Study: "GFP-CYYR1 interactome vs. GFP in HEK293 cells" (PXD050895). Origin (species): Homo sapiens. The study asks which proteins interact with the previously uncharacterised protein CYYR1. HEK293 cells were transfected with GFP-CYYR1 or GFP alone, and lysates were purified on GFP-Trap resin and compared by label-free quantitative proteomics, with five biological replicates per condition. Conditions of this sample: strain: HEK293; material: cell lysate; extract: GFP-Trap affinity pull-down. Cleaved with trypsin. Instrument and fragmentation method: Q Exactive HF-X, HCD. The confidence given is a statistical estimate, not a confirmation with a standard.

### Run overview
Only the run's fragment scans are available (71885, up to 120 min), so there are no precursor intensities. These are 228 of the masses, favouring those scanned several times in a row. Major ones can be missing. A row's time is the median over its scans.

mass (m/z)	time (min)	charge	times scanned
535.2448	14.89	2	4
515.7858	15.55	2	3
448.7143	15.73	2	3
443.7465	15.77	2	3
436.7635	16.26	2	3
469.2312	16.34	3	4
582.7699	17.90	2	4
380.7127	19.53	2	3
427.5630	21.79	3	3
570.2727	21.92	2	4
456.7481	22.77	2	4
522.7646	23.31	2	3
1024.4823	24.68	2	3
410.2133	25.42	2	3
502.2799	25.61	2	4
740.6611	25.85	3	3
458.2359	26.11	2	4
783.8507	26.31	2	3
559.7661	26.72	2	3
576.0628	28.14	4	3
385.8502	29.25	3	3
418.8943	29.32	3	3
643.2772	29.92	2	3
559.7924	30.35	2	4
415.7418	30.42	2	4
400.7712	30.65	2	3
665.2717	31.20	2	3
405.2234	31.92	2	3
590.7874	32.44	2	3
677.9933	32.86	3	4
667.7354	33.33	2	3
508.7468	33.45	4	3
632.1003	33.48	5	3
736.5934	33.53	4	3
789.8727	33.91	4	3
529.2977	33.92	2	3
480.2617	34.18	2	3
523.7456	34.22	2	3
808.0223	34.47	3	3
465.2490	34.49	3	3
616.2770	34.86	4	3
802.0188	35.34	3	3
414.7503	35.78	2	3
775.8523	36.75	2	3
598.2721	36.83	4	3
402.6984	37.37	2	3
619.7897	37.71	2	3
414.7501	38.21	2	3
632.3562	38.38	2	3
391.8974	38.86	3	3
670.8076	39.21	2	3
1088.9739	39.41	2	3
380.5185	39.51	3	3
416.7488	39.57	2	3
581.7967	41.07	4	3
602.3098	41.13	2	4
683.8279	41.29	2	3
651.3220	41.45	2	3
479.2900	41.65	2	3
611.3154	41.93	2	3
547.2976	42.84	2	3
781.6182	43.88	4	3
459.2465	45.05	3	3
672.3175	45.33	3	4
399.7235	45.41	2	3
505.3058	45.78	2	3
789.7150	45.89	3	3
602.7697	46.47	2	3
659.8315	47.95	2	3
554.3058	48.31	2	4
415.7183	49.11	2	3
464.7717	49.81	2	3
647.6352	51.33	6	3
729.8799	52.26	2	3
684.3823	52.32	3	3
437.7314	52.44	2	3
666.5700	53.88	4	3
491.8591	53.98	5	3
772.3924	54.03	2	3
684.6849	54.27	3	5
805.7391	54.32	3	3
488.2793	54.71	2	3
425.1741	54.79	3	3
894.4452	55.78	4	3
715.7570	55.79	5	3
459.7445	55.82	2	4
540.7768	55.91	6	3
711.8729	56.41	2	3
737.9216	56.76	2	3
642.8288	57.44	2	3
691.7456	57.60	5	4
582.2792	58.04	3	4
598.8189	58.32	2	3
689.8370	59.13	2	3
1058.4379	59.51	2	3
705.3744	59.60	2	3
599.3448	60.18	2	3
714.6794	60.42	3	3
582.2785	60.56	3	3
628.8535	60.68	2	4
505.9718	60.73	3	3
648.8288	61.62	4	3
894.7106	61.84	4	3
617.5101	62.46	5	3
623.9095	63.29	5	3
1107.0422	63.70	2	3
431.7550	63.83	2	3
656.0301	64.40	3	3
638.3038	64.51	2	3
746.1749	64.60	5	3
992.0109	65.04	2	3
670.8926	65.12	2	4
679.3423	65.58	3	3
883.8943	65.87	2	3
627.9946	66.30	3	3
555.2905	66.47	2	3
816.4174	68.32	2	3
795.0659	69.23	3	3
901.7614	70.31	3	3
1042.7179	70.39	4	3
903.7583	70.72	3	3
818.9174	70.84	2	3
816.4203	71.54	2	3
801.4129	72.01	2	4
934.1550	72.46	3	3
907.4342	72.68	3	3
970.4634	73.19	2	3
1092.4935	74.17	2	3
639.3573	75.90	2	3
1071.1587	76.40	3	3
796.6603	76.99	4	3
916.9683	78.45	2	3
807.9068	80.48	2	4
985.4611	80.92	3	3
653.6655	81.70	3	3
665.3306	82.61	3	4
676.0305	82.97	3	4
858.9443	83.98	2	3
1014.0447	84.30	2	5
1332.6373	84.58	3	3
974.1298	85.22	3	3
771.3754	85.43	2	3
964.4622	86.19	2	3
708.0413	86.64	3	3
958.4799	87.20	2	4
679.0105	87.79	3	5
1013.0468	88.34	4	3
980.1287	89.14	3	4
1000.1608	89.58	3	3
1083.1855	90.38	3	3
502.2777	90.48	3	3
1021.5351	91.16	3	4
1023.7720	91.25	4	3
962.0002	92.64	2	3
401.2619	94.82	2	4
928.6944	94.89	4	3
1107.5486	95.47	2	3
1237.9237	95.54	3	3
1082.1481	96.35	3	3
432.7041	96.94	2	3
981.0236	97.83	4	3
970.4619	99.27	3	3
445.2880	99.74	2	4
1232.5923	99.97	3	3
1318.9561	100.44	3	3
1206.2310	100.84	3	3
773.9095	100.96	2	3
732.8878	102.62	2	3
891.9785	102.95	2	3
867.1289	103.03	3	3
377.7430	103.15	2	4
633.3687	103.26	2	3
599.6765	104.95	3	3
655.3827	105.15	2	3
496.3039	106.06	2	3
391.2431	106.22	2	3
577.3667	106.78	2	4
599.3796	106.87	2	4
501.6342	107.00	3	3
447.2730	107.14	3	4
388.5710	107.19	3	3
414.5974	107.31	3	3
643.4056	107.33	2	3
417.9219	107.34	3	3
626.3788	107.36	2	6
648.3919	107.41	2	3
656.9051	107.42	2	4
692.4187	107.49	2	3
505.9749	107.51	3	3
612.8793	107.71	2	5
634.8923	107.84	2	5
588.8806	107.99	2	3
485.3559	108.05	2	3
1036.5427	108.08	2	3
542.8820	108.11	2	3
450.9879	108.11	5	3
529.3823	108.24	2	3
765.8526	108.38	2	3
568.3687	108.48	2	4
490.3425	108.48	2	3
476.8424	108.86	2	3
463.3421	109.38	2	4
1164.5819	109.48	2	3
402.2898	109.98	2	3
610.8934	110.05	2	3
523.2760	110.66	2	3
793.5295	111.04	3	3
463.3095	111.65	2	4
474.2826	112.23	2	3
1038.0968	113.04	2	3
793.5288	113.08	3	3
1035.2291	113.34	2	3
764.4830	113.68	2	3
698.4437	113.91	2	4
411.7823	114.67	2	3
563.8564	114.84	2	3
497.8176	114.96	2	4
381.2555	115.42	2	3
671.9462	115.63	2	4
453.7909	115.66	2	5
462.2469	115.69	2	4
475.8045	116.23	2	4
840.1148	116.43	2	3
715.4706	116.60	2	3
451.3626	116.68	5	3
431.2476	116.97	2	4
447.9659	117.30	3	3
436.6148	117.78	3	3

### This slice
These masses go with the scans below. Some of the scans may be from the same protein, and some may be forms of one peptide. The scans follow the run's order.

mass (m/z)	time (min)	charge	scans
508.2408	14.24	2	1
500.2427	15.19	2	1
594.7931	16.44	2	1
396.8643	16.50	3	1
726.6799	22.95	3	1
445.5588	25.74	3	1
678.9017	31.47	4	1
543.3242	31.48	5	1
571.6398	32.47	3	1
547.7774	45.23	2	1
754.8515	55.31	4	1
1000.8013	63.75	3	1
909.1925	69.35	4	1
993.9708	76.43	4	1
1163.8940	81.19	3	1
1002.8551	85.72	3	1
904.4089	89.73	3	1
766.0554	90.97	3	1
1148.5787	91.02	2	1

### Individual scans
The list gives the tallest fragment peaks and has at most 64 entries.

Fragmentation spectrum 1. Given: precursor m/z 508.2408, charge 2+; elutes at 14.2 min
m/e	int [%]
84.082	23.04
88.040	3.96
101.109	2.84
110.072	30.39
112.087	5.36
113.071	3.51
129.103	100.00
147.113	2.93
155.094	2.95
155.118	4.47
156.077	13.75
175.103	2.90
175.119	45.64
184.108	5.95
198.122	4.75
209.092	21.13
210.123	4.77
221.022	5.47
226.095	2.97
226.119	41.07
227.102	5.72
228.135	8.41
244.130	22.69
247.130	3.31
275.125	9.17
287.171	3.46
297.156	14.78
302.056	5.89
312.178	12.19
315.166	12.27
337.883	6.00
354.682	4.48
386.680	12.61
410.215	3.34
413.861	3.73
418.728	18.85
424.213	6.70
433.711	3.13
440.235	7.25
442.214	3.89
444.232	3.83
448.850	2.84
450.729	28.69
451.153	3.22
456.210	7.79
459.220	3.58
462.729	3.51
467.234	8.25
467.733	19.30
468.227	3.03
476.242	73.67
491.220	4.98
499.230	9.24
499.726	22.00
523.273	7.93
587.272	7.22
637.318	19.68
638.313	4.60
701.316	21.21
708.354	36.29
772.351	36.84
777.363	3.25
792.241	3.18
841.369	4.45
Ion assignments: 175.119: y(1); 312.178: y(2); 440.235: y(3); 587.272: y(4); 701.316: y(5); 772.351: y(6); 386.680: y(6)^2; 450.729: y(7)^2; 244.130: b(2); 315.166: b(3); 841.369: b(7); 523.273: y(4)-CH4SO; 637.318: y(5)-CH4SO; 708.354: y(6)-CH4SO; 354.682: y(6)-CH4SO^2; 418.728: y(7)-CH4SO^2; 442.214: y(7)-NH3^2; 226.119: b(2)-H2O; 227.102: b(2)-NH3; 297.156: b(3)-H2O; 777.363: b(7)-CH4SO; 88.040: a(1); 287.171: a(3); 476.242: p-CH4SO^2; 499.230: p-H2O^2; 499.726: p-NH3^2; 84.082: imm(K-NH3); 101.109: imm(K); 110.072: imm(H); 112.087: imm(R-NH3)
Call: DKANM[Oxidation]QHR
Conf.: 0.99

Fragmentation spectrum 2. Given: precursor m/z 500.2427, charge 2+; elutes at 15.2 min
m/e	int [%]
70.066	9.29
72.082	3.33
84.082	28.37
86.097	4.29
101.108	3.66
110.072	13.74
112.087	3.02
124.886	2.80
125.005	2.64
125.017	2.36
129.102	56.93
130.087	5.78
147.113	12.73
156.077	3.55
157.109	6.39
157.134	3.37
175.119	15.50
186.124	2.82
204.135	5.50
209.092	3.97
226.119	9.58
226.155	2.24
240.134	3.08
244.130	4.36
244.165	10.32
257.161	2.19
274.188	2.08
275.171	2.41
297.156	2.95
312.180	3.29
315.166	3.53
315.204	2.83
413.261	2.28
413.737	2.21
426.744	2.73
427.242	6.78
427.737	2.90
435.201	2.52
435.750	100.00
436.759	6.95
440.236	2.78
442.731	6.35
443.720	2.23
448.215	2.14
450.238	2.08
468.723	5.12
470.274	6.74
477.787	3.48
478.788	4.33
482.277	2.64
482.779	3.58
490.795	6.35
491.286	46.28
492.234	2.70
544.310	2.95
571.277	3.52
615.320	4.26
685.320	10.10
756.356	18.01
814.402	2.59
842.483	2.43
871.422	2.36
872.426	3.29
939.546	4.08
Compared with scan 1, this peptide measures about 16.00 Da lighter. The peaks in common include scan 1's b(2), b(3), y(1), y(2) and y(3). Shifted by that mass, divided by the ion's charge: scan 1's y(4) to 571.277, y(5) to 685.320, y(6) to 756.356, y(7)^2 to 442.731.
Ion assignments: 175.119: y(1); 312.180: y(2); 440.236: y(3); 571.277: y(4); 685.320: y(5); 756.356: y(6); 442.731: y(7)^2; 244.130: b(2); 315.166: b(3); 157.109: y(1)-H2O; 226.119: b(2)-H2O; 297.156: b(3)-H2O; 84.082: imm(K-NH3); 101.108: imm(K); 110.072: imm(H); 112.087: imm(R-NH3)
Call: DKANMQHR
Conf.: 0.99

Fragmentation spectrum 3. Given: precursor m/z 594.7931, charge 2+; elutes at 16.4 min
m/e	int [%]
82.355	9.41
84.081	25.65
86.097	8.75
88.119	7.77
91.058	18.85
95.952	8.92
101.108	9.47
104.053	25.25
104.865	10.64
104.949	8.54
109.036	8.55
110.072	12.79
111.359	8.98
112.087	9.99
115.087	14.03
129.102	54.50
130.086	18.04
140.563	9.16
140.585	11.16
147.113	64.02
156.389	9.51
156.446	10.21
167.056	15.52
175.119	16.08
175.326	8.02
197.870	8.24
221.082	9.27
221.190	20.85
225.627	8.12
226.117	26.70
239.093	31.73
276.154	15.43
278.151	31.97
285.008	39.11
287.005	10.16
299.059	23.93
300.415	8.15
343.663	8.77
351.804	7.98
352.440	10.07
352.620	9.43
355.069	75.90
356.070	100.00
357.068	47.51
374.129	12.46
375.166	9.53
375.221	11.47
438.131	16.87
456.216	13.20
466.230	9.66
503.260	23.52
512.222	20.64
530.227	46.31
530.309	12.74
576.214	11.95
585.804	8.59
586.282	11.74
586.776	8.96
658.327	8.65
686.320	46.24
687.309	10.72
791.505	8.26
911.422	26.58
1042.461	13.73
Ion assignments: 147.113: y(1); 278.151: y(2); 503.260: y(4); 686.320: b(7); 343.663: b(7)^2; 911.422: b(9); 456.216: b(9)^2; 1042.461: b(10); 129.102: y(1)-H2O; 130.086: y(1)-NH3; 586.282: p-NH3^2; 84.081: imm(K-NH3); 101.108: imm(K); 104.053: imm(M); 112.087: imm(R-NH3)
Call: GGTRGQEPQMK
Conf.: 0.90

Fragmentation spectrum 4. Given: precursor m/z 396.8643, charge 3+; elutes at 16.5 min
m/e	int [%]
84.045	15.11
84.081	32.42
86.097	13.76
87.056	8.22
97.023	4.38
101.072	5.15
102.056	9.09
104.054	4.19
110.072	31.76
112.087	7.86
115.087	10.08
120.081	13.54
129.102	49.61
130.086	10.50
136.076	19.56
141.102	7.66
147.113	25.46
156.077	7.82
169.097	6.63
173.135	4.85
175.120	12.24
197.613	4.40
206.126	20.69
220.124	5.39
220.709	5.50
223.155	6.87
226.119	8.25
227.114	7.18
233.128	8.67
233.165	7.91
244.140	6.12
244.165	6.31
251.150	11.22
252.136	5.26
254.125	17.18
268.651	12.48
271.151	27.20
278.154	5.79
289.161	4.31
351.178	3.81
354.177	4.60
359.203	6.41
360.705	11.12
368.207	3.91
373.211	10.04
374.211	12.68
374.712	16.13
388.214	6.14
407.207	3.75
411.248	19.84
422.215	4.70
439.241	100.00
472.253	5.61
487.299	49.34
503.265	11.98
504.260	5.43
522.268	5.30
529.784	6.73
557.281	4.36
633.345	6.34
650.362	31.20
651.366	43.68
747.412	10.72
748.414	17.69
Same neutral mass as scan 3, at another charge and at about the same time. Recurring here: scan 3's y(1), y(2) and y(4).
Ion assignments: 147.113: y(1); 278.154: y(2); 503.265: y(4); 252.136: y(4)^2; 557.281: b(6); 129.102: y(1)-H2O; 130.086: y(1)-NH3; 87.056: a(2); 84.045: imm(E-H2O); 84.081: imm(K-NH3); 101.072: imm(Q); 102.056: imm(E); 104.054: imm(M); 112.087: imm(R-NH3)
Call: GGTRGQEPQMK
Conf.: 0.90

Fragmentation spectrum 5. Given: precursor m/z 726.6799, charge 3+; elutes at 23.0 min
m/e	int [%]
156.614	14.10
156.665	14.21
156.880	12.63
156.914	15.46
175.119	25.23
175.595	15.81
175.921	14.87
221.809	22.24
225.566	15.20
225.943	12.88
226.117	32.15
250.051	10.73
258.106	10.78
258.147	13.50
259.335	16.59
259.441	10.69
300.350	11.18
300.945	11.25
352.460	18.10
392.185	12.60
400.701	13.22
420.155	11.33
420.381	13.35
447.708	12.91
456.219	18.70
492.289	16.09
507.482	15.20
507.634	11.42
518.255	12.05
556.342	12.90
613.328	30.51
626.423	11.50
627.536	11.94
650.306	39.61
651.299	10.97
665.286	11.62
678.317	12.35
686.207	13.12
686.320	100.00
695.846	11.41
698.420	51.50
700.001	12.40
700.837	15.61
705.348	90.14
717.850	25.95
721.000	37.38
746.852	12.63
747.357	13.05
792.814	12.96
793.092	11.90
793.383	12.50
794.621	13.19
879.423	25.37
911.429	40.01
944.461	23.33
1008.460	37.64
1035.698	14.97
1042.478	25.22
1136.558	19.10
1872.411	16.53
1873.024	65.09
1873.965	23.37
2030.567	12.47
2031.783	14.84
Relative to scan 3, this peptide measures about 989.45 Da heavier. Recurring here: scan 3's b(7), b(9), b(9)^2 and b(10). Shifted by that mass: scan 3's y(1) to 1136.558 (y(9) here).
Ion assignments: 518.255: y(4); 665.286: y(5); 879.423: y(7); 1008.460: y(8); 1136.558: y(9); 746.852: y(12)^2; 686.320: b(7); 392.185: b(8)^2; 911.429: b(9); 456.219: b(9)^2; 1042.478: b(10); 650.306: b(12)^2; 700.837: b(13)^2; 258.147: y(2)-H2O; 944.461: y(8)-CH4SO; 447.708: b(9)-NH3^2; 705.348: p-CH4SO^3; 721.000: p-NH3^3; 747.357: y(12)^2 isotope
Call: GGTRGQEPQMKETIM[Oxidation]NQEK
Conf.: 0.99

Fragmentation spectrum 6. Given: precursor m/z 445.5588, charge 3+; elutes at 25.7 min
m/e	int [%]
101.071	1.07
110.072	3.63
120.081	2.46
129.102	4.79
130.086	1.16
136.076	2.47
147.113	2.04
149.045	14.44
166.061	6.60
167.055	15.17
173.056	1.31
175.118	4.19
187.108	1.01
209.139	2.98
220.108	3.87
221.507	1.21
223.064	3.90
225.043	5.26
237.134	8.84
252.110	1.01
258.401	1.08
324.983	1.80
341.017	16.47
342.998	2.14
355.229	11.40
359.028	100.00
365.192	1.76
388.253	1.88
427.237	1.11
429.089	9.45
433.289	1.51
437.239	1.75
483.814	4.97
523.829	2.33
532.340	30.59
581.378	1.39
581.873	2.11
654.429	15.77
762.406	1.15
Ion assignments: 147.113: y(1); 252.110: b(2); 365.192: b(3); 129.102: y(1)-H2O; 130.086: y(1)-NH3; 101.071: imm(Q); 110.072: imm(H)
Call: HNIICLQNDHK
Conf.: 0.90

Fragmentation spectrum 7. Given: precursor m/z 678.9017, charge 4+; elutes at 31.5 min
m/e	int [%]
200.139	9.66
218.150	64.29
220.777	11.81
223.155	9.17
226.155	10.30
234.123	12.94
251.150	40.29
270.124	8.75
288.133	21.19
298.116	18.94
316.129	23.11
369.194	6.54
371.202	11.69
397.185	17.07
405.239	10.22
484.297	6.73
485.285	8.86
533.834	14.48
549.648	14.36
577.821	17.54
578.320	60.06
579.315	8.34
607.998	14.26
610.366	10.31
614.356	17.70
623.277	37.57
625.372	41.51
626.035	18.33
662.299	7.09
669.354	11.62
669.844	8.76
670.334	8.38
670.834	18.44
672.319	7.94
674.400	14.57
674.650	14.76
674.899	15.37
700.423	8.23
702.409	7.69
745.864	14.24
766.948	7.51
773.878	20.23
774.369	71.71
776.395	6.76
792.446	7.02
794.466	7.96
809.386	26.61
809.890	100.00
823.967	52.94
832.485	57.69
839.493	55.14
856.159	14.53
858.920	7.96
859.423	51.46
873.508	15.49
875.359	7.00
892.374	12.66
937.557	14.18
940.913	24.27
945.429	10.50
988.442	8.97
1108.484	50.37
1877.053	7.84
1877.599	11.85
Ion assignments: 218.150: y(2); 614.356: y(6); 839.493: y(8); 484.297: y(9)^2; 533.834: y(10)^2; 405.239: b(8)^2; 610.366: b(12)^2; 702.409: b(14)^2; 823.967: b(16)^2; 549.648: b(16)^3; 873.508: b(17)^2; 937.557: b(18)^2; 625.372: b(18)^3; 700.423: b(20)^3; 832.485: b(24)^3; 856.159: b(25)^3; 200.139: y(2)-H2O; 792.446: b(8)-NH3; 674.400: p-H2O^4; 674.650: p-NH3^4; 674.899: p-NH3^4 isotope
Call: RPAVASARPSILPSKDVKPKPIADAK
Conf.: 0.90

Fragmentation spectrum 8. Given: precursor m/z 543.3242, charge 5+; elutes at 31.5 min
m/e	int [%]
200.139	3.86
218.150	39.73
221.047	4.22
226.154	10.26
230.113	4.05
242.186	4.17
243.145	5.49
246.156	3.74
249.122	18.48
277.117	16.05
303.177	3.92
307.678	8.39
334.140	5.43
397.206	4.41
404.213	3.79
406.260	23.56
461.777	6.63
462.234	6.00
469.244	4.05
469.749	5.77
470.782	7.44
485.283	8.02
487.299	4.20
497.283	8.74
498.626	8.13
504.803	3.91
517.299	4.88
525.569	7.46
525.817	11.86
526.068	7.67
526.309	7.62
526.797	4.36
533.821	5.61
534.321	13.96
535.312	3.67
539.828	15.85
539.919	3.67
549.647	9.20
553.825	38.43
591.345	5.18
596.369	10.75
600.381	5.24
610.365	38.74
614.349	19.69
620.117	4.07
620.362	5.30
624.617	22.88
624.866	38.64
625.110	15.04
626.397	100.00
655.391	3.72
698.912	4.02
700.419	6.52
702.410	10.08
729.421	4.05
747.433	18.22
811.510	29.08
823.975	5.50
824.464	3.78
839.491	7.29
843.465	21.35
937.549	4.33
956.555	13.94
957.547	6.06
The same neutral mass as scan 7, at another charge and at about the same time. Shared peaks include scan 7's b(14)^2, b(16)^2, b(16)^3, b(18)^2, b(20)^3, y(2), y(6) and y(8).
Ion assignments: 218.150: y(2); 404.213: y(4); 517.299: y(5); 614.349: y(6); 307.678: y(6)^2; 839.491: y(8); 591.345: y(11)^2; 655.391: y(12)^2; 698.912: y(13)^2; 747.433: y(14)^2; 498.626: y(14)^3; 497.283: b(10)^2; 553.825: b(11)^2; 610.365: b(12)^2; 702.410: b(14)^2; 823.975: b(16)^2; 549.647: b(16)^3; 937.549: b(18)^2; 700.419: b(20)^3; 200.139: y(2)-H2O; 406.260: b(4)-H2O; 539.919: p-NH3^5; 230.113: int. ASA; 397.206: int. PIAD
Call: RPAVASARPSILPSKDVKPKPIADAK
Conf.: 0.90
Probable second peptide in the scan: FEGKPLLQR, 2+, precursor 544.32. Ions: 277.117: b(2); 303.177: y(2); 334.140: b(3); 462.234: b(4); 626.397: y(5); 811.510: y(7)

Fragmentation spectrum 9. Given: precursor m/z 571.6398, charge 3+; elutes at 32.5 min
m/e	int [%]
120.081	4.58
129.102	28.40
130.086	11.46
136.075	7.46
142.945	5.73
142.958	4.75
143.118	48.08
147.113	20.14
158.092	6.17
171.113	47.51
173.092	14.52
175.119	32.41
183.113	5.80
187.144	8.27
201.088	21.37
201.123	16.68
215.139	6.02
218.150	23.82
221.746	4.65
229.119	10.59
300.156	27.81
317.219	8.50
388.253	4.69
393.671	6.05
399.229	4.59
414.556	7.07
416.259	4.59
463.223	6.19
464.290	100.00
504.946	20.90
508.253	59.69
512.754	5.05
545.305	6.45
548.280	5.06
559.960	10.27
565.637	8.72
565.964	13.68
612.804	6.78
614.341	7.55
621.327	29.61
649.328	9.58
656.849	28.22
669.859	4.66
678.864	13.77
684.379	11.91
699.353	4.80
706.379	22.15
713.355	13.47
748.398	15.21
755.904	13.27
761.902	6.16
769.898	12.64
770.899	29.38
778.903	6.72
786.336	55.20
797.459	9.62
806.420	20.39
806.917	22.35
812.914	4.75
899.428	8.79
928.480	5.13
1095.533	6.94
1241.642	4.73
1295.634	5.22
Ion assignments: 175.119: y(1); 416.259: y(3); 545.305: y(4); 464.290: y(7)^2; 614.341: y(10)^2; 678.864: y(11)^2; 504.946: y(12)^3; 201.088: b(2); 786.336: b(7); 393.671: b(7)^2; 899.428: b(8); 649.328: b(11)^2; 713.355: b(12)^2; 769.898: b(13)^2; 158.092: y(1)-NH3; 399.229: y(3)-NH3; 684.379: y(5)-NH3; 797.459: y(6)-NH3; 669.859: y(11)-H2O^2; 748.398: y(12)-NH3^2; 812.914: y(13)-NH3^2; 173.092: a(2); 565.637: p-H2O^3; 565.964: p-NH3^3; 300.156: int. ADI
Call: AERENADIIREQIR
Conf.: 0.99

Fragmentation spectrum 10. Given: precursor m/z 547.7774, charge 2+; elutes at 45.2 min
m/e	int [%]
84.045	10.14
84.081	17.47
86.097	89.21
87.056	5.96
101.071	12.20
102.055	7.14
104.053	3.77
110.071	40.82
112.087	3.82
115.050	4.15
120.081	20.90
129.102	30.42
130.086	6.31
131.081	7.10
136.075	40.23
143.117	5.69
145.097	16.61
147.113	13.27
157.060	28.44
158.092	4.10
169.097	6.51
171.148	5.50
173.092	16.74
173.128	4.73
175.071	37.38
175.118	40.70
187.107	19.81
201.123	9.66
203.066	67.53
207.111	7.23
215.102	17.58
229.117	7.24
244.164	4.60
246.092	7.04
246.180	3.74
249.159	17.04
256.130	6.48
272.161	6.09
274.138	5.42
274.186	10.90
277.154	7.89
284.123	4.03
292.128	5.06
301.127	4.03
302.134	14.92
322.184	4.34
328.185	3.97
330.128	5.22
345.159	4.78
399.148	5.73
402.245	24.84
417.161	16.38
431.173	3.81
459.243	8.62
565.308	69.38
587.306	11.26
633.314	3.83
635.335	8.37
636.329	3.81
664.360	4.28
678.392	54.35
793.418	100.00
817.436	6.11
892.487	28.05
Ion assignments: 175.118: y(1); 274.186: y(2); 402.245: y(3); 565.308: y(4); 678.392: y(5); 793.418: y(6); 892.487: y(7); 203.066: b(2); 302.134: b(3); 417.161: b(4); 158.092: y(1)-NH3; 284.123: b(3)-H2O; 399.148: b(4)-H2O; 175.071: a(2); 274.138: a(3); 187.107: int. DV-CO; 201.123: int. DL-CO; 215.102: int. DV; 229.117: int. DL; 249.159: int. LY-CO; 277.154: int. LY; 292.128: int. YQ; 328.185: int. VDL; 330.128: int. DVD; 84.045: imm(Q-NH3); 86.097: imm(L/I); 101.071: imm(Q); 112.087: imm(R-NH3); 136.075: imm(Y)
Call: SDVDLYQVR
Conf.: 0.99

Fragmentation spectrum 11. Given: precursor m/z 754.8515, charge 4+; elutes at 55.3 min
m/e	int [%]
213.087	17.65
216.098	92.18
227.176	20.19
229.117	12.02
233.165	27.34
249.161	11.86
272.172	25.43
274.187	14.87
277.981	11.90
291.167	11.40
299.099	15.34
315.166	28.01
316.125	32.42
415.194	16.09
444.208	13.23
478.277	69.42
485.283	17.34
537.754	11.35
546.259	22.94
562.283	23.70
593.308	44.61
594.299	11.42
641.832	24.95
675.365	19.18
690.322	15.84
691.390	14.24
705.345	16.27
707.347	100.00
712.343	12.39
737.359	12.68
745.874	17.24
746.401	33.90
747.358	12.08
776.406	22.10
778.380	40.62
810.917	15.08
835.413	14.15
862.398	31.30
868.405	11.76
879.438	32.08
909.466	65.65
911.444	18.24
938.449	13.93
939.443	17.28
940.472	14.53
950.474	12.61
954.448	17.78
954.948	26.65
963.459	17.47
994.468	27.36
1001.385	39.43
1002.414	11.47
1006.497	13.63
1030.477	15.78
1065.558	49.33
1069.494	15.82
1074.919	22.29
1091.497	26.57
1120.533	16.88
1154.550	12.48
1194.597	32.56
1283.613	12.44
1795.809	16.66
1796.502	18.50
Ion assignments: 274.187: y(2); 478.277: y(4); 593.308: y(5); 707.347: y(6); 778.380: y(7); 879.438: y(8); 994.468: y(9); 1091.497: y(10); 546.259: y(10)^2; 316.125: b(3); 415.194: b(4); 963.459: b(17)^2; 1069.494: b(19)^2; 690.322: y(6)-NH3; 862.398: y(8)-NH3; 537.754: y(10)-NH3^2; 1795.809: y(17)-NH3; 1154.550: y(21)-H2O^2; 299.099: b(3)-NH3; 954.448: b(17)-H2O^2; 954.948: b(17)-NH3^2
Call: SNNVEM[Oxidation]DWVLKHTGPNSPDTANDGFVR
Conf.: 0.90

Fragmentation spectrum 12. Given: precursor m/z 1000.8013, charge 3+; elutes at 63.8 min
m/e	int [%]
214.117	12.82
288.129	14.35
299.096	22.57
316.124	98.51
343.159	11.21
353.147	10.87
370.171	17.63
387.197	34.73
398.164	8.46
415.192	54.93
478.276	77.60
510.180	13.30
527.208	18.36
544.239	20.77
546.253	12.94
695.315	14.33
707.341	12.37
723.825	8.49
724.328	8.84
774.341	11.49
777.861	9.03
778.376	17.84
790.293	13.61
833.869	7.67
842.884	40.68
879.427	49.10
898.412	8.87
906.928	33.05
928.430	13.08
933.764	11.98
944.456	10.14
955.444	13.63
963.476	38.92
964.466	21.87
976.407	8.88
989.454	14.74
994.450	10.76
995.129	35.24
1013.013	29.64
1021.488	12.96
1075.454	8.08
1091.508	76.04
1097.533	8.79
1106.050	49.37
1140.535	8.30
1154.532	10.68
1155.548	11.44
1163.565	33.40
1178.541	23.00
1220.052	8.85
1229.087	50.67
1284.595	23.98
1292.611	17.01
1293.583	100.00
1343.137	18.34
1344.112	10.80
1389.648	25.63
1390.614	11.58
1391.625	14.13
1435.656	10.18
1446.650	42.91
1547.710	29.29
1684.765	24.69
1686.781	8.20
Relative to scan 11, this peptide measures about 15.99 Da lighter. Recurring here: that scan's b(4), y(4), y(6), y(7), y(8), y(9), y(10) and y(10)^2. Moved by the same mass, divided by the ion's charge: scan 11's b(17)^2 to 955.444.
Ion assignments: 478.276: y(4); 707.341: y(6); 778.376: y(7); 879.427: y(8); 994.450: y(9); 1091.508: y(10); 546.253: y(10)^2; 1178.541: y(11); 1292.611: y(12); 1389.648: y(13); 695.315: y(13)^2; 1446.650: y(14); 723.825: y(14)^2; 1547.710: y(15); 1684.765: y(16); 842.884: y(16)^2; 906.928: y(17)^2; 963.476: y(18)^2; 1013.013: y(19)^2; 1106.050: y(20)^2; 1163.565: y(21)^2; 1229.087: y(22)^2; 1293.583: y(23)^2; 1343.137: y(24)^2; 316.124: b(3); 415.192: b(4); 544.239: b(5); 790.293: b(7); 1075.454: b(9); 777.861: b(13)^2; 955.444: b(17)^2; 833.869: y(16)-H2O^2; 898.412: y(17)-NH3^2; 1097.533: y(20)-NH3^2; 1284.595: y(23)-H2O^2; 1391.625: y(25)-NH3^2; 299.096: b(3)-NH3; 398.164: b(4)-NH3; 527.208: b(5)-NH3; 1435.656: b(12)-H2O; 288.129: a(3); 387.197: a(4); 995.129: p-NH3^3; 214.117: int. NV; 343.159: int. NVE; 370.171: int. TGPN; 724.328: y(14)^2 isotope
Call: SNNVEMDWVLKHTGPNSPDTANDGFVR
Conf.: 0.99

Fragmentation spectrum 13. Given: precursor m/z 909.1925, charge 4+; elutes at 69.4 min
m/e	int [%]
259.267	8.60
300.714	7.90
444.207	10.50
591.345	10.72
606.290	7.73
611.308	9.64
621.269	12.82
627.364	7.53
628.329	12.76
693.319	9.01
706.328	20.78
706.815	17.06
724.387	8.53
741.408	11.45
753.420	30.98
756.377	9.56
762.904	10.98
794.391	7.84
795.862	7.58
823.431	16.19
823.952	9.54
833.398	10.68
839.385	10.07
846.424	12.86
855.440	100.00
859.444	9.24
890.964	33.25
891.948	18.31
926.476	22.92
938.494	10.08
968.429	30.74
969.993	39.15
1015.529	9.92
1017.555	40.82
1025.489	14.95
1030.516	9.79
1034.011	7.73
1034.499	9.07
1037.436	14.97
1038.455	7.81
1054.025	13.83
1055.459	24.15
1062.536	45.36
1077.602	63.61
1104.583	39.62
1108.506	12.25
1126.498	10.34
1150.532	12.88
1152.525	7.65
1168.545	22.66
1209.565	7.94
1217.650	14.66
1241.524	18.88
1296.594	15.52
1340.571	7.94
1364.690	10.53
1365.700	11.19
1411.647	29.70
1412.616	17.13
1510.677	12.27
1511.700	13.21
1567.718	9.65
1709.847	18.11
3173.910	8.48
Ion assignments: 591.345: y(6); 1017.555: y(10); 1104.583: y(11); 1364.690: y(13); 855.440: y(16)^2; 890.964: y(17)^2; 926.476: y(18)^2; 969.993: y(19)^2; 1034.011: y(20)^2; 1062.536: y(21)^2; 839.385: b(8); 968.429: b(9); 1055.459: b(10); 1168.545: b(11); 1296.594: b(12); 1411.647: b(13); 706.328: b(13)^2; 1510.677: b(14); 1567.718: b(15); 846.424: y(16)-H2O^2; 1054.025: y(21)-NH3^2; 1037.436: b(10)-H2O; 1150.532: b(11)-H2O; 444.207: int. SLQD; 606.290: int. PTFM[Oxidation]I; 1365.700: y(13) isotope
Call: GISEDSHLESLQDVGQSAAPTFM[Oxidation]ISPETVTGTGKK
Conf.: 0.99

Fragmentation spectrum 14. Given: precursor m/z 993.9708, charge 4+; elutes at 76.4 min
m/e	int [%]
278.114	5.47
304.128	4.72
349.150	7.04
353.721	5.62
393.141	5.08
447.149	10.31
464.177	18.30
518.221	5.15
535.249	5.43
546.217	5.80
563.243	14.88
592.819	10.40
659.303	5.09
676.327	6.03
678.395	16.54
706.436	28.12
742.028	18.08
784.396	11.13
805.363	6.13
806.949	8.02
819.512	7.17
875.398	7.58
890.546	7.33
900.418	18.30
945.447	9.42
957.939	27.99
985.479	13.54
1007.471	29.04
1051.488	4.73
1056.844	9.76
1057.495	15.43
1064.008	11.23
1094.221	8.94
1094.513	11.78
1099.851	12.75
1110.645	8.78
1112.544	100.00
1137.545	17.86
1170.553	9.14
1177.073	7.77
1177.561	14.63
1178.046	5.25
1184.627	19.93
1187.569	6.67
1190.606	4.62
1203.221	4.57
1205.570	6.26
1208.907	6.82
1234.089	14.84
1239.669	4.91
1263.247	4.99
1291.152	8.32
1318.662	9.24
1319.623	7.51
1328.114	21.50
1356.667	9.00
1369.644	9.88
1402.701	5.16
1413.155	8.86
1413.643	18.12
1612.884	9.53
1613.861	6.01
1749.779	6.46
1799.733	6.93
Ion assignments: 678.395: y(5); 784.396: y(13)^2; 900.418: y(15)^2; 957.939: y(16)^2; 1007.471: y(17)^2; 1064.008: y(18)^2; 1112.544: y(19)^2; 742.028: y(19)^3; 1177.073: y(20)^2; 1234.089: y(21)^2; 1328.114: y(23)^2; 1413.155: y(25)^2; 1056.844: y(28)^3; 1099.851: y(29)^3; 1137.545: y(30)^3; 1170.553: y(31)^3; 1208.907: y(32)^3; 1263.247: y(33)^3; 349.150: b(3); 464.177: b(4); 563.243: b(5); 676.327: b(6); 805.363: b(7); 1205.570: b(11); 1318.662: b(12); 1749.779: b(16); 875.398: b(16)^2; 1319.623: y(23)-NH3^2; 447.149: b(4)-NH3; 546.217: b(5)-NH3; 659.303: b(6)-NH3; 1187.569: b(11)-H2O; 535.249: a(5); 278.114: int. NY; 393.141: int. NYD
Call: ANYDVLESQKGIGMNEPLVDCEGYPRSDVDLYQVR
Conf.: 0.99

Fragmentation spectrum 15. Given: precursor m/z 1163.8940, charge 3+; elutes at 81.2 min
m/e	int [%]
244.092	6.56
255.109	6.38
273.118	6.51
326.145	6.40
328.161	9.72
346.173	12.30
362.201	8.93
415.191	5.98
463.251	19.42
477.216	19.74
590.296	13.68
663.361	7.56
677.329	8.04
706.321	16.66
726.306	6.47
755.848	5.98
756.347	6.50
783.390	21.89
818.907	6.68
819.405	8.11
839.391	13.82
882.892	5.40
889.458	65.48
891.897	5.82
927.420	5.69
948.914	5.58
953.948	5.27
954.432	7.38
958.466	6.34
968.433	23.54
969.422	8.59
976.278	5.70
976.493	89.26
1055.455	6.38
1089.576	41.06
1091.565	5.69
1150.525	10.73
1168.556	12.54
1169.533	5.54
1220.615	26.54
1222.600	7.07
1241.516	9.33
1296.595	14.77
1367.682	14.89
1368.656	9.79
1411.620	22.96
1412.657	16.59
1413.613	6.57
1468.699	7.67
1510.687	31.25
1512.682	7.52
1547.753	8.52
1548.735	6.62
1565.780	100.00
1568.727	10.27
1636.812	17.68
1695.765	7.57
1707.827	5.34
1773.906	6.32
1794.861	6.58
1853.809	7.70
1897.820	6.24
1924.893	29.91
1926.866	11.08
Relative to scan 13, this peptide measures about 144.08 Da lighter. Recurring here: that scan's b(8), b(9), b(10), b(11), b(12), b(13), b(13)^2 and b(14). Shifted by that mass, divided by the ion's charge: scan 13's y(13) to 1220.615 (y(12) here), y(16)^2 to 783.390 (y(15)^2 here), y(17)^2 to 818.907 (y(16)^2 here).
Ion assignments: 362.201: y(4); 463.251: y(5); 663.361: y(7); 889.458: y(9); 976.493: y(10); 1089.576: y(11); 1220.615: y(12); 1367.682: y(13); 1468.699: y(14); 1565.780: y(15); 783.390: y(15)^2; 1636.812: y(16); 818.907: y(16)^2; 1794.861: y(18); 726.306: b(7); 839.391: b(8); 968.433: b(9); 1055.455: b(10); 1168.556: b(11); 1296.595: b(12); 1411.620: b(13); 706.321: b(13)^2; 1510.687: b(14); 755.848: b(14)^2; 1695.765: b(16); 891.897: b(17)^2; 1853.809: b(18); 927.420: b(18)^2; 1924.893: b(19); 958.466: y(10)-H2O; 1547.753: y(15)-H2O; 1548.735: y(15)-NH3; 1707.827: y(33)-H2O^2; 1150.525: b(11)-H2O; 882.892: b(17)-H2O^2; 953.948: b(19)-H2O^2; 954.432: b(19)-NH3^2; 244.092: int. QD; 255.109: int. GQS-H2O; 273.118: int. GQS; 328.161: int. PTF-H2O; 346.173: int. PTF; 477.216: int. PTFM; 590.296: int. PTFMI; 677.329: int. PTFMIS; 756.347: b(14)^2 isotope; 819.405: y(16)^2 isotope
Call: GISEDSHLESLQDVGQSAAPTFMISPETVTGTGK
Conf.: 0.99

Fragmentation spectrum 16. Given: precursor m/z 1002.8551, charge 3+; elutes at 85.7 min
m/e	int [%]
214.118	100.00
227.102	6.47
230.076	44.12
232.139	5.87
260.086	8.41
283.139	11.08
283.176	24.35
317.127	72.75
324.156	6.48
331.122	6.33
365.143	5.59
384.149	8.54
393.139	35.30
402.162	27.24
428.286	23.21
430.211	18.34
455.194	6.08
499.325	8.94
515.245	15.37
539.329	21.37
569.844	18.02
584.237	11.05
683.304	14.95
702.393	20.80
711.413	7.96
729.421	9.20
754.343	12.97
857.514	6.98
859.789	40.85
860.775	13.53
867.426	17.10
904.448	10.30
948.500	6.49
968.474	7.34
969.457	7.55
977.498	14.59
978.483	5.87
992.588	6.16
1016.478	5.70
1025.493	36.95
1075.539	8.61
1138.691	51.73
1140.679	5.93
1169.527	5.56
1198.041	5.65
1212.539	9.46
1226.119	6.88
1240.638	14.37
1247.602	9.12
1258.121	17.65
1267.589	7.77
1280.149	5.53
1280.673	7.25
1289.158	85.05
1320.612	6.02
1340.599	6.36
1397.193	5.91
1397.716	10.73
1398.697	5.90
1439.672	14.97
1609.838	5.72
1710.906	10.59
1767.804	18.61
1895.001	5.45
Ion assignments: 428.286: y(4); 499.325: y(5); 729.421: y(7); 857.514: y(8); 1138.691: y(11); 569.844: y(11)^2; 1710.906: y(16); 1240.638: y(23)^2; 1289.158: y(24)^2; 214.118: b(2); 317.127: b(3); 430.211: b(4); 711.413: y(7)-H2O; 1280.149: y(24)-H2O^2; 1280.673: y(24)-NH3^2; 227.102: int. PE; 324.156: int. PPE; 455.194: int. PPEM; 584.237: int. PPEME; 683.304: int. PPEMEV
Call: NVCLPPEMEVALTEDQVPALKTEAPLAK
Conf.: 0.90

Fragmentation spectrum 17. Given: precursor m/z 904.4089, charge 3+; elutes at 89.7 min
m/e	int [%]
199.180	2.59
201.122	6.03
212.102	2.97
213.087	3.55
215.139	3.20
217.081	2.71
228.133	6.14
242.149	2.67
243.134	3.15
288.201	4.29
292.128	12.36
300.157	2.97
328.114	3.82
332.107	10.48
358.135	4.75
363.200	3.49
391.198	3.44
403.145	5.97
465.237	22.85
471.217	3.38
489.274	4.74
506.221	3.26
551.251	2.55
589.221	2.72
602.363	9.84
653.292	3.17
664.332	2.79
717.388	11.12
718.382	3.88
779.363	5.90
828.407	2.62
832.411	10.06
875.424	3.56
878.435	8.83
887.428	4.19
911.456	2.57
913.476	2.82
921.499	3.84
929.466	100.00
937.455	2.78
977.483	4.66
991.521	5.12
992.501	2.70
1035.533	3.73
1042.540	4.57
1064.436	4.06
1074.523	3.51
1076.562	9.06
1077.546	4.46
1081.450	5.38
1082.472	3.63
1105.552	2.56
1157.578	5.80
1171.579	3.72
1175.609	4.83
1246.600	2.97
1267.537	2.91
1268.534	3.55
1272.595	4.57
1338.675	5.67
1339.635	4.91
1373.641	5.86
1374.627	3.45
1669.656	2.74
Ion assignments: 288.201: y(2); 489.274: y(4); 602.363: y(5); 717.388: y(6); 832.411: y(7); 929.466: y(8); 465.237: y(8)^2; 1042.540: y(9); 1157.578: y(10); 1272.595: y(11); 1373.641: y(12); 292.128: b(3); 391.198: b(4); 506.221: b(5); 653.292: b(6); 1081.450: b(10); 1267.537: b(11); 1669.656: b(15); 911.456: y(8)-H2O; 1064.436: b(10)-NH3; 363.200: a(4); 201.122: int. SI; 213.087: int. PD; 217.081: int. TD; 228.133: int. LN; 328.114: int. PDD; 332.107: int. TDD; 403.145: int. ATDD; 1268.534: b(11) isotope
Call: AGYVDFENGQWATDDIPDDLNSIR
Conf.: 0.99

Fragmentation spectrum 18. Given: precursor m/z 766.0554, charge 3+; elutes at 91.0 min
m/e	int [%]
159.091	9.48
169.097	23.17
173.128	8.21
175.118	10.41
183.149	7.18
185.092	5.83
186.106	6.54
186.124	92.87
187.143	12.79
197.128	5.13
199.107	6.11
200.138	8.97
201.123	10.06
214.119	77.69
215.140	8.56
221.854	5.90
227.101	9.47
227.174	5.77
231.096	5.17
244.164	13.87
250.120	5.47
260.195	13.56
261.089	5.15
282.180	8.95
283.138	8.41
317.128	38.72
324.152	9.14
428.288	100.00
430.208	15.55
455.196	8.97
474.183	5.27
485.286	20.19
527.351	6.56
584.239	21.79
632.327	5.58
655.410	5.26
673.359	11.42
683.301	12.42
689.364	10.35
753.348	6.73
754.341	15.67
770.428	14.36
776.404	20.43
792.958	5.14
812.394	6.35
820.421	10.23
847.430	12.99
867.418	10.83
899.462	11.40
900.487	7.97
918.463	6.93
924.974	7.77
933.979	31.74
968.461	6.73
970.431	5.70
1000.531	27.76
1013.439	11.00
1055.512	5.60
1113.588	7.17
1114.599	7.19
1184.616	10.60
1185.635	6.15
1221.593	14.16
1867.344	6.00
Relative to scan 16, this peptide measures about 710.40 Da lighter. Recurring here: scan 16's b(2), b(3) and b(4). Moved by the same mass, divided by the ion's charge: that scan's y(11) to 428.288 (y(4) here), y(24)^2 to 933.979 (y(17)^2 here).
Ion assignments: 260.195: y(2); 428.288: y(4); 527.351: y(5); 655.410: y(6); 770.428: y(7); 899.462: y(8); 1000.531: y(9); 1113.588: y(10); 933.979: y(17)^2; 214.119: b(2); 317.128: b(3); 430.208: b(4); 753.348: b(7); 1013.439: b(9); 924.974: y(17)-H2O^2; 186.124: a(2); 169.097: int. PA; 197.128: int. VP; 199.107: int. PE-CO; 227.101: int. PE; 231.096: int. TE; 261.089: int. EM; 282.180: int. PAL; 324.152: int. PPE; 455.196: int. PPEM; 474.183: int. TEDQ; 584.239: int. PPEME; 683.301: int. PPEMEV; 1114.599: y(10) isotope
Call: NVCLPPEMEVALTEDQVPALK
Conf.: 0.99

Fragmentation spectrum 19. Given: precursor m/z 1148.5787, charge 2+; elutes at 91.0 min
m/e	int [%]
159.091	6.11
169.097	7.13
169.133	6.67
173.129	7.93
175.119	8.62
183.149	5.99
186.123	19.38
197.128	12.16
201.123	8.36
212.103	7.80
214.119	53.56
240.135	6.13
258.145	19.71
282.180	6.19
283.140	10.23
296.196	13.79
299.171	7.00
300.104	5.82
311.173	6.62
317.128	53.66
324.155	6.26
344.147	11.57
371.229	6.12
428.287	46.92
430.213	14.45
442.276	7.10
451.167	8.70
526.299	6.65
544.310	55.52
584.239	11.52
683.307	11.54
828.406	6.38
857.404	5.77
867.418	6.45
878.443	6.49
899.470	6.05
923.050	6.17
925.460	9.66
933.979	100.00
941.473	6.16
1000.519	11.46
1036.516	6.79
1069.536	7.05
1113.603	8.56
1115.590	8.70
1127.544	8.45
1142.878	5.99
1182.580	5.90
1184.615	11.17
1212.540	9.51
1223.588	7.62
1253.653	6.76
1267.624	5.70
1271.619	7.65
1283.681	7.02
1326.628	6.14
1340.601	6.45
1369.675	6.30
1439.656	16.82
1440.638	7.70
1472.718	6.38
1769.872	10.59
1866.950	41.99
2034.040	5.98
The same neutral mass as scan 18, in a different charge state and at about the same time. The peaks in common include that scan's b(2), b(3), b(4), y(4), y(9), y(10) and y(17)^2.
Ion assignments: 428.287: y(4); 1000.519: y(9); 1113.603: y(10); 1866.950: y(17); 933.979: y(17)^2; 214.119: b(2); 317.128: b(3); 430.213: b(4); 828.406: y(15)-NH3^2; 925.460: y(17)-NH3^2; 300.104: b(3)-NH3; 186.123: a(2); 169.097: int. PA; 169.133: int. VP-CO; 197.128: int. VP; 282.180: int. PAL; 324.155: int. PPE; 584.239: int. PPEME; 683.307: int. PPEMEV
Call: NVCLPPEMEVALTEDQVPALK
Conf.: 0.90

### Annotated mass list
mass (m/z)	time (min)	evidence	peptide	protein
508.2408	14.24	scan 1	DKANM[Oxidation]QHR	HNRNPH1 (or a close relative)
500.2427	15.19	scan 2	DKANMQHR	HNRNPH1 (or a close relative)
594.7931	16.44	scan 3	GGTRGQEPQMK	BTF3
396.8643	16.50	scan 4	GGTRGQEPQMK	BTF3
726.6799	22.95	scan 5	GGTRGQEPQMKETIM[Oxidation]NQEK	BTF3
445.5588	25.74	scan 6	HNIICLQNDHK	PSMD9
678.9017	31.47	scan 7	RPAVASARPSILPSKDVKPKPIADAK	MAP4
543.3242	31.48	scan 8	RPAVASARPSILPSKDVKPKPIADAK	MAP4
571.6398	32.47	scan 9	AERENADIIREQIR	ATAD3A (or a close relative)
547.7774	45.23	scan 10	SDVDLYQVR	PSMD9
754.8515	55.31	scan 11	SNNVEM[Oxidation]DWVLKHTGPNSPDTANDGFVR	HNRNPH1
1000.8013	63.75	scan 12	SNNVEMDWVLKHTGPNSPDTANDGFVR	HNRNPH1
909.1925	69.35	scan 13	GISEDSHLESLQDVGQSAAPTFM[Oxidation]ISPETVTGTGKK	MAP4
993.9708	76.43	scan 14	ANYDVLESQKGIGMNEPLVDCEGYPRSDVDLYQVR	PSMD9
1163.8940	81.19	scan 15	GISEDSHLESLQDVGQSAAPTFMISPETVTGTGK	MAP4
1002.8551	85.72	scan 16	NVCLPPEMEVALTEDQVPALKTEAPLAK	MAP4
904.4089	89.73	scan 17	AGYVDFENGQWATDDIPDDLNSIR	ADAR
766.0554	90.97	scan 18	NVCLPPEMEVALTEDQVPALK	MAP4
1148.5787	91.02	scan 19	NVCLPPEMEVALTEDQVPALK	MAP4

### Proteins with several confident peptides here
- Scans 1, 2, 11 and 12: 2 peptides of Heterogeneous nuclear ribonucleoprotein H (HNRNPH1, P31943). These scans cover residues 88-114 and 348-355 of its 449 residues. 1 of the peptides could also come from a close relative.
- Scans 3, 4 and 5: 2 peptides of Transcription factor BTF3 (BTF3, P20290). These scans cover residues 36-54 of its 206 residues.
- Scans 6, 10 and 14: 3 peptides of 26S proteasome non-ATPase regulatory subunit 9 (PSMD9, O00233). These scans cover residues 39-73 and 77-87 of its 223 residues.
- Scans 7, 8, 13, 15, 16, 18 and 19: 5 peptides of Microtubule-associated protein 4 (MAP4, P27816). These scans cover residues 533-560, 600-634 and 755-780 of its 1152 residues.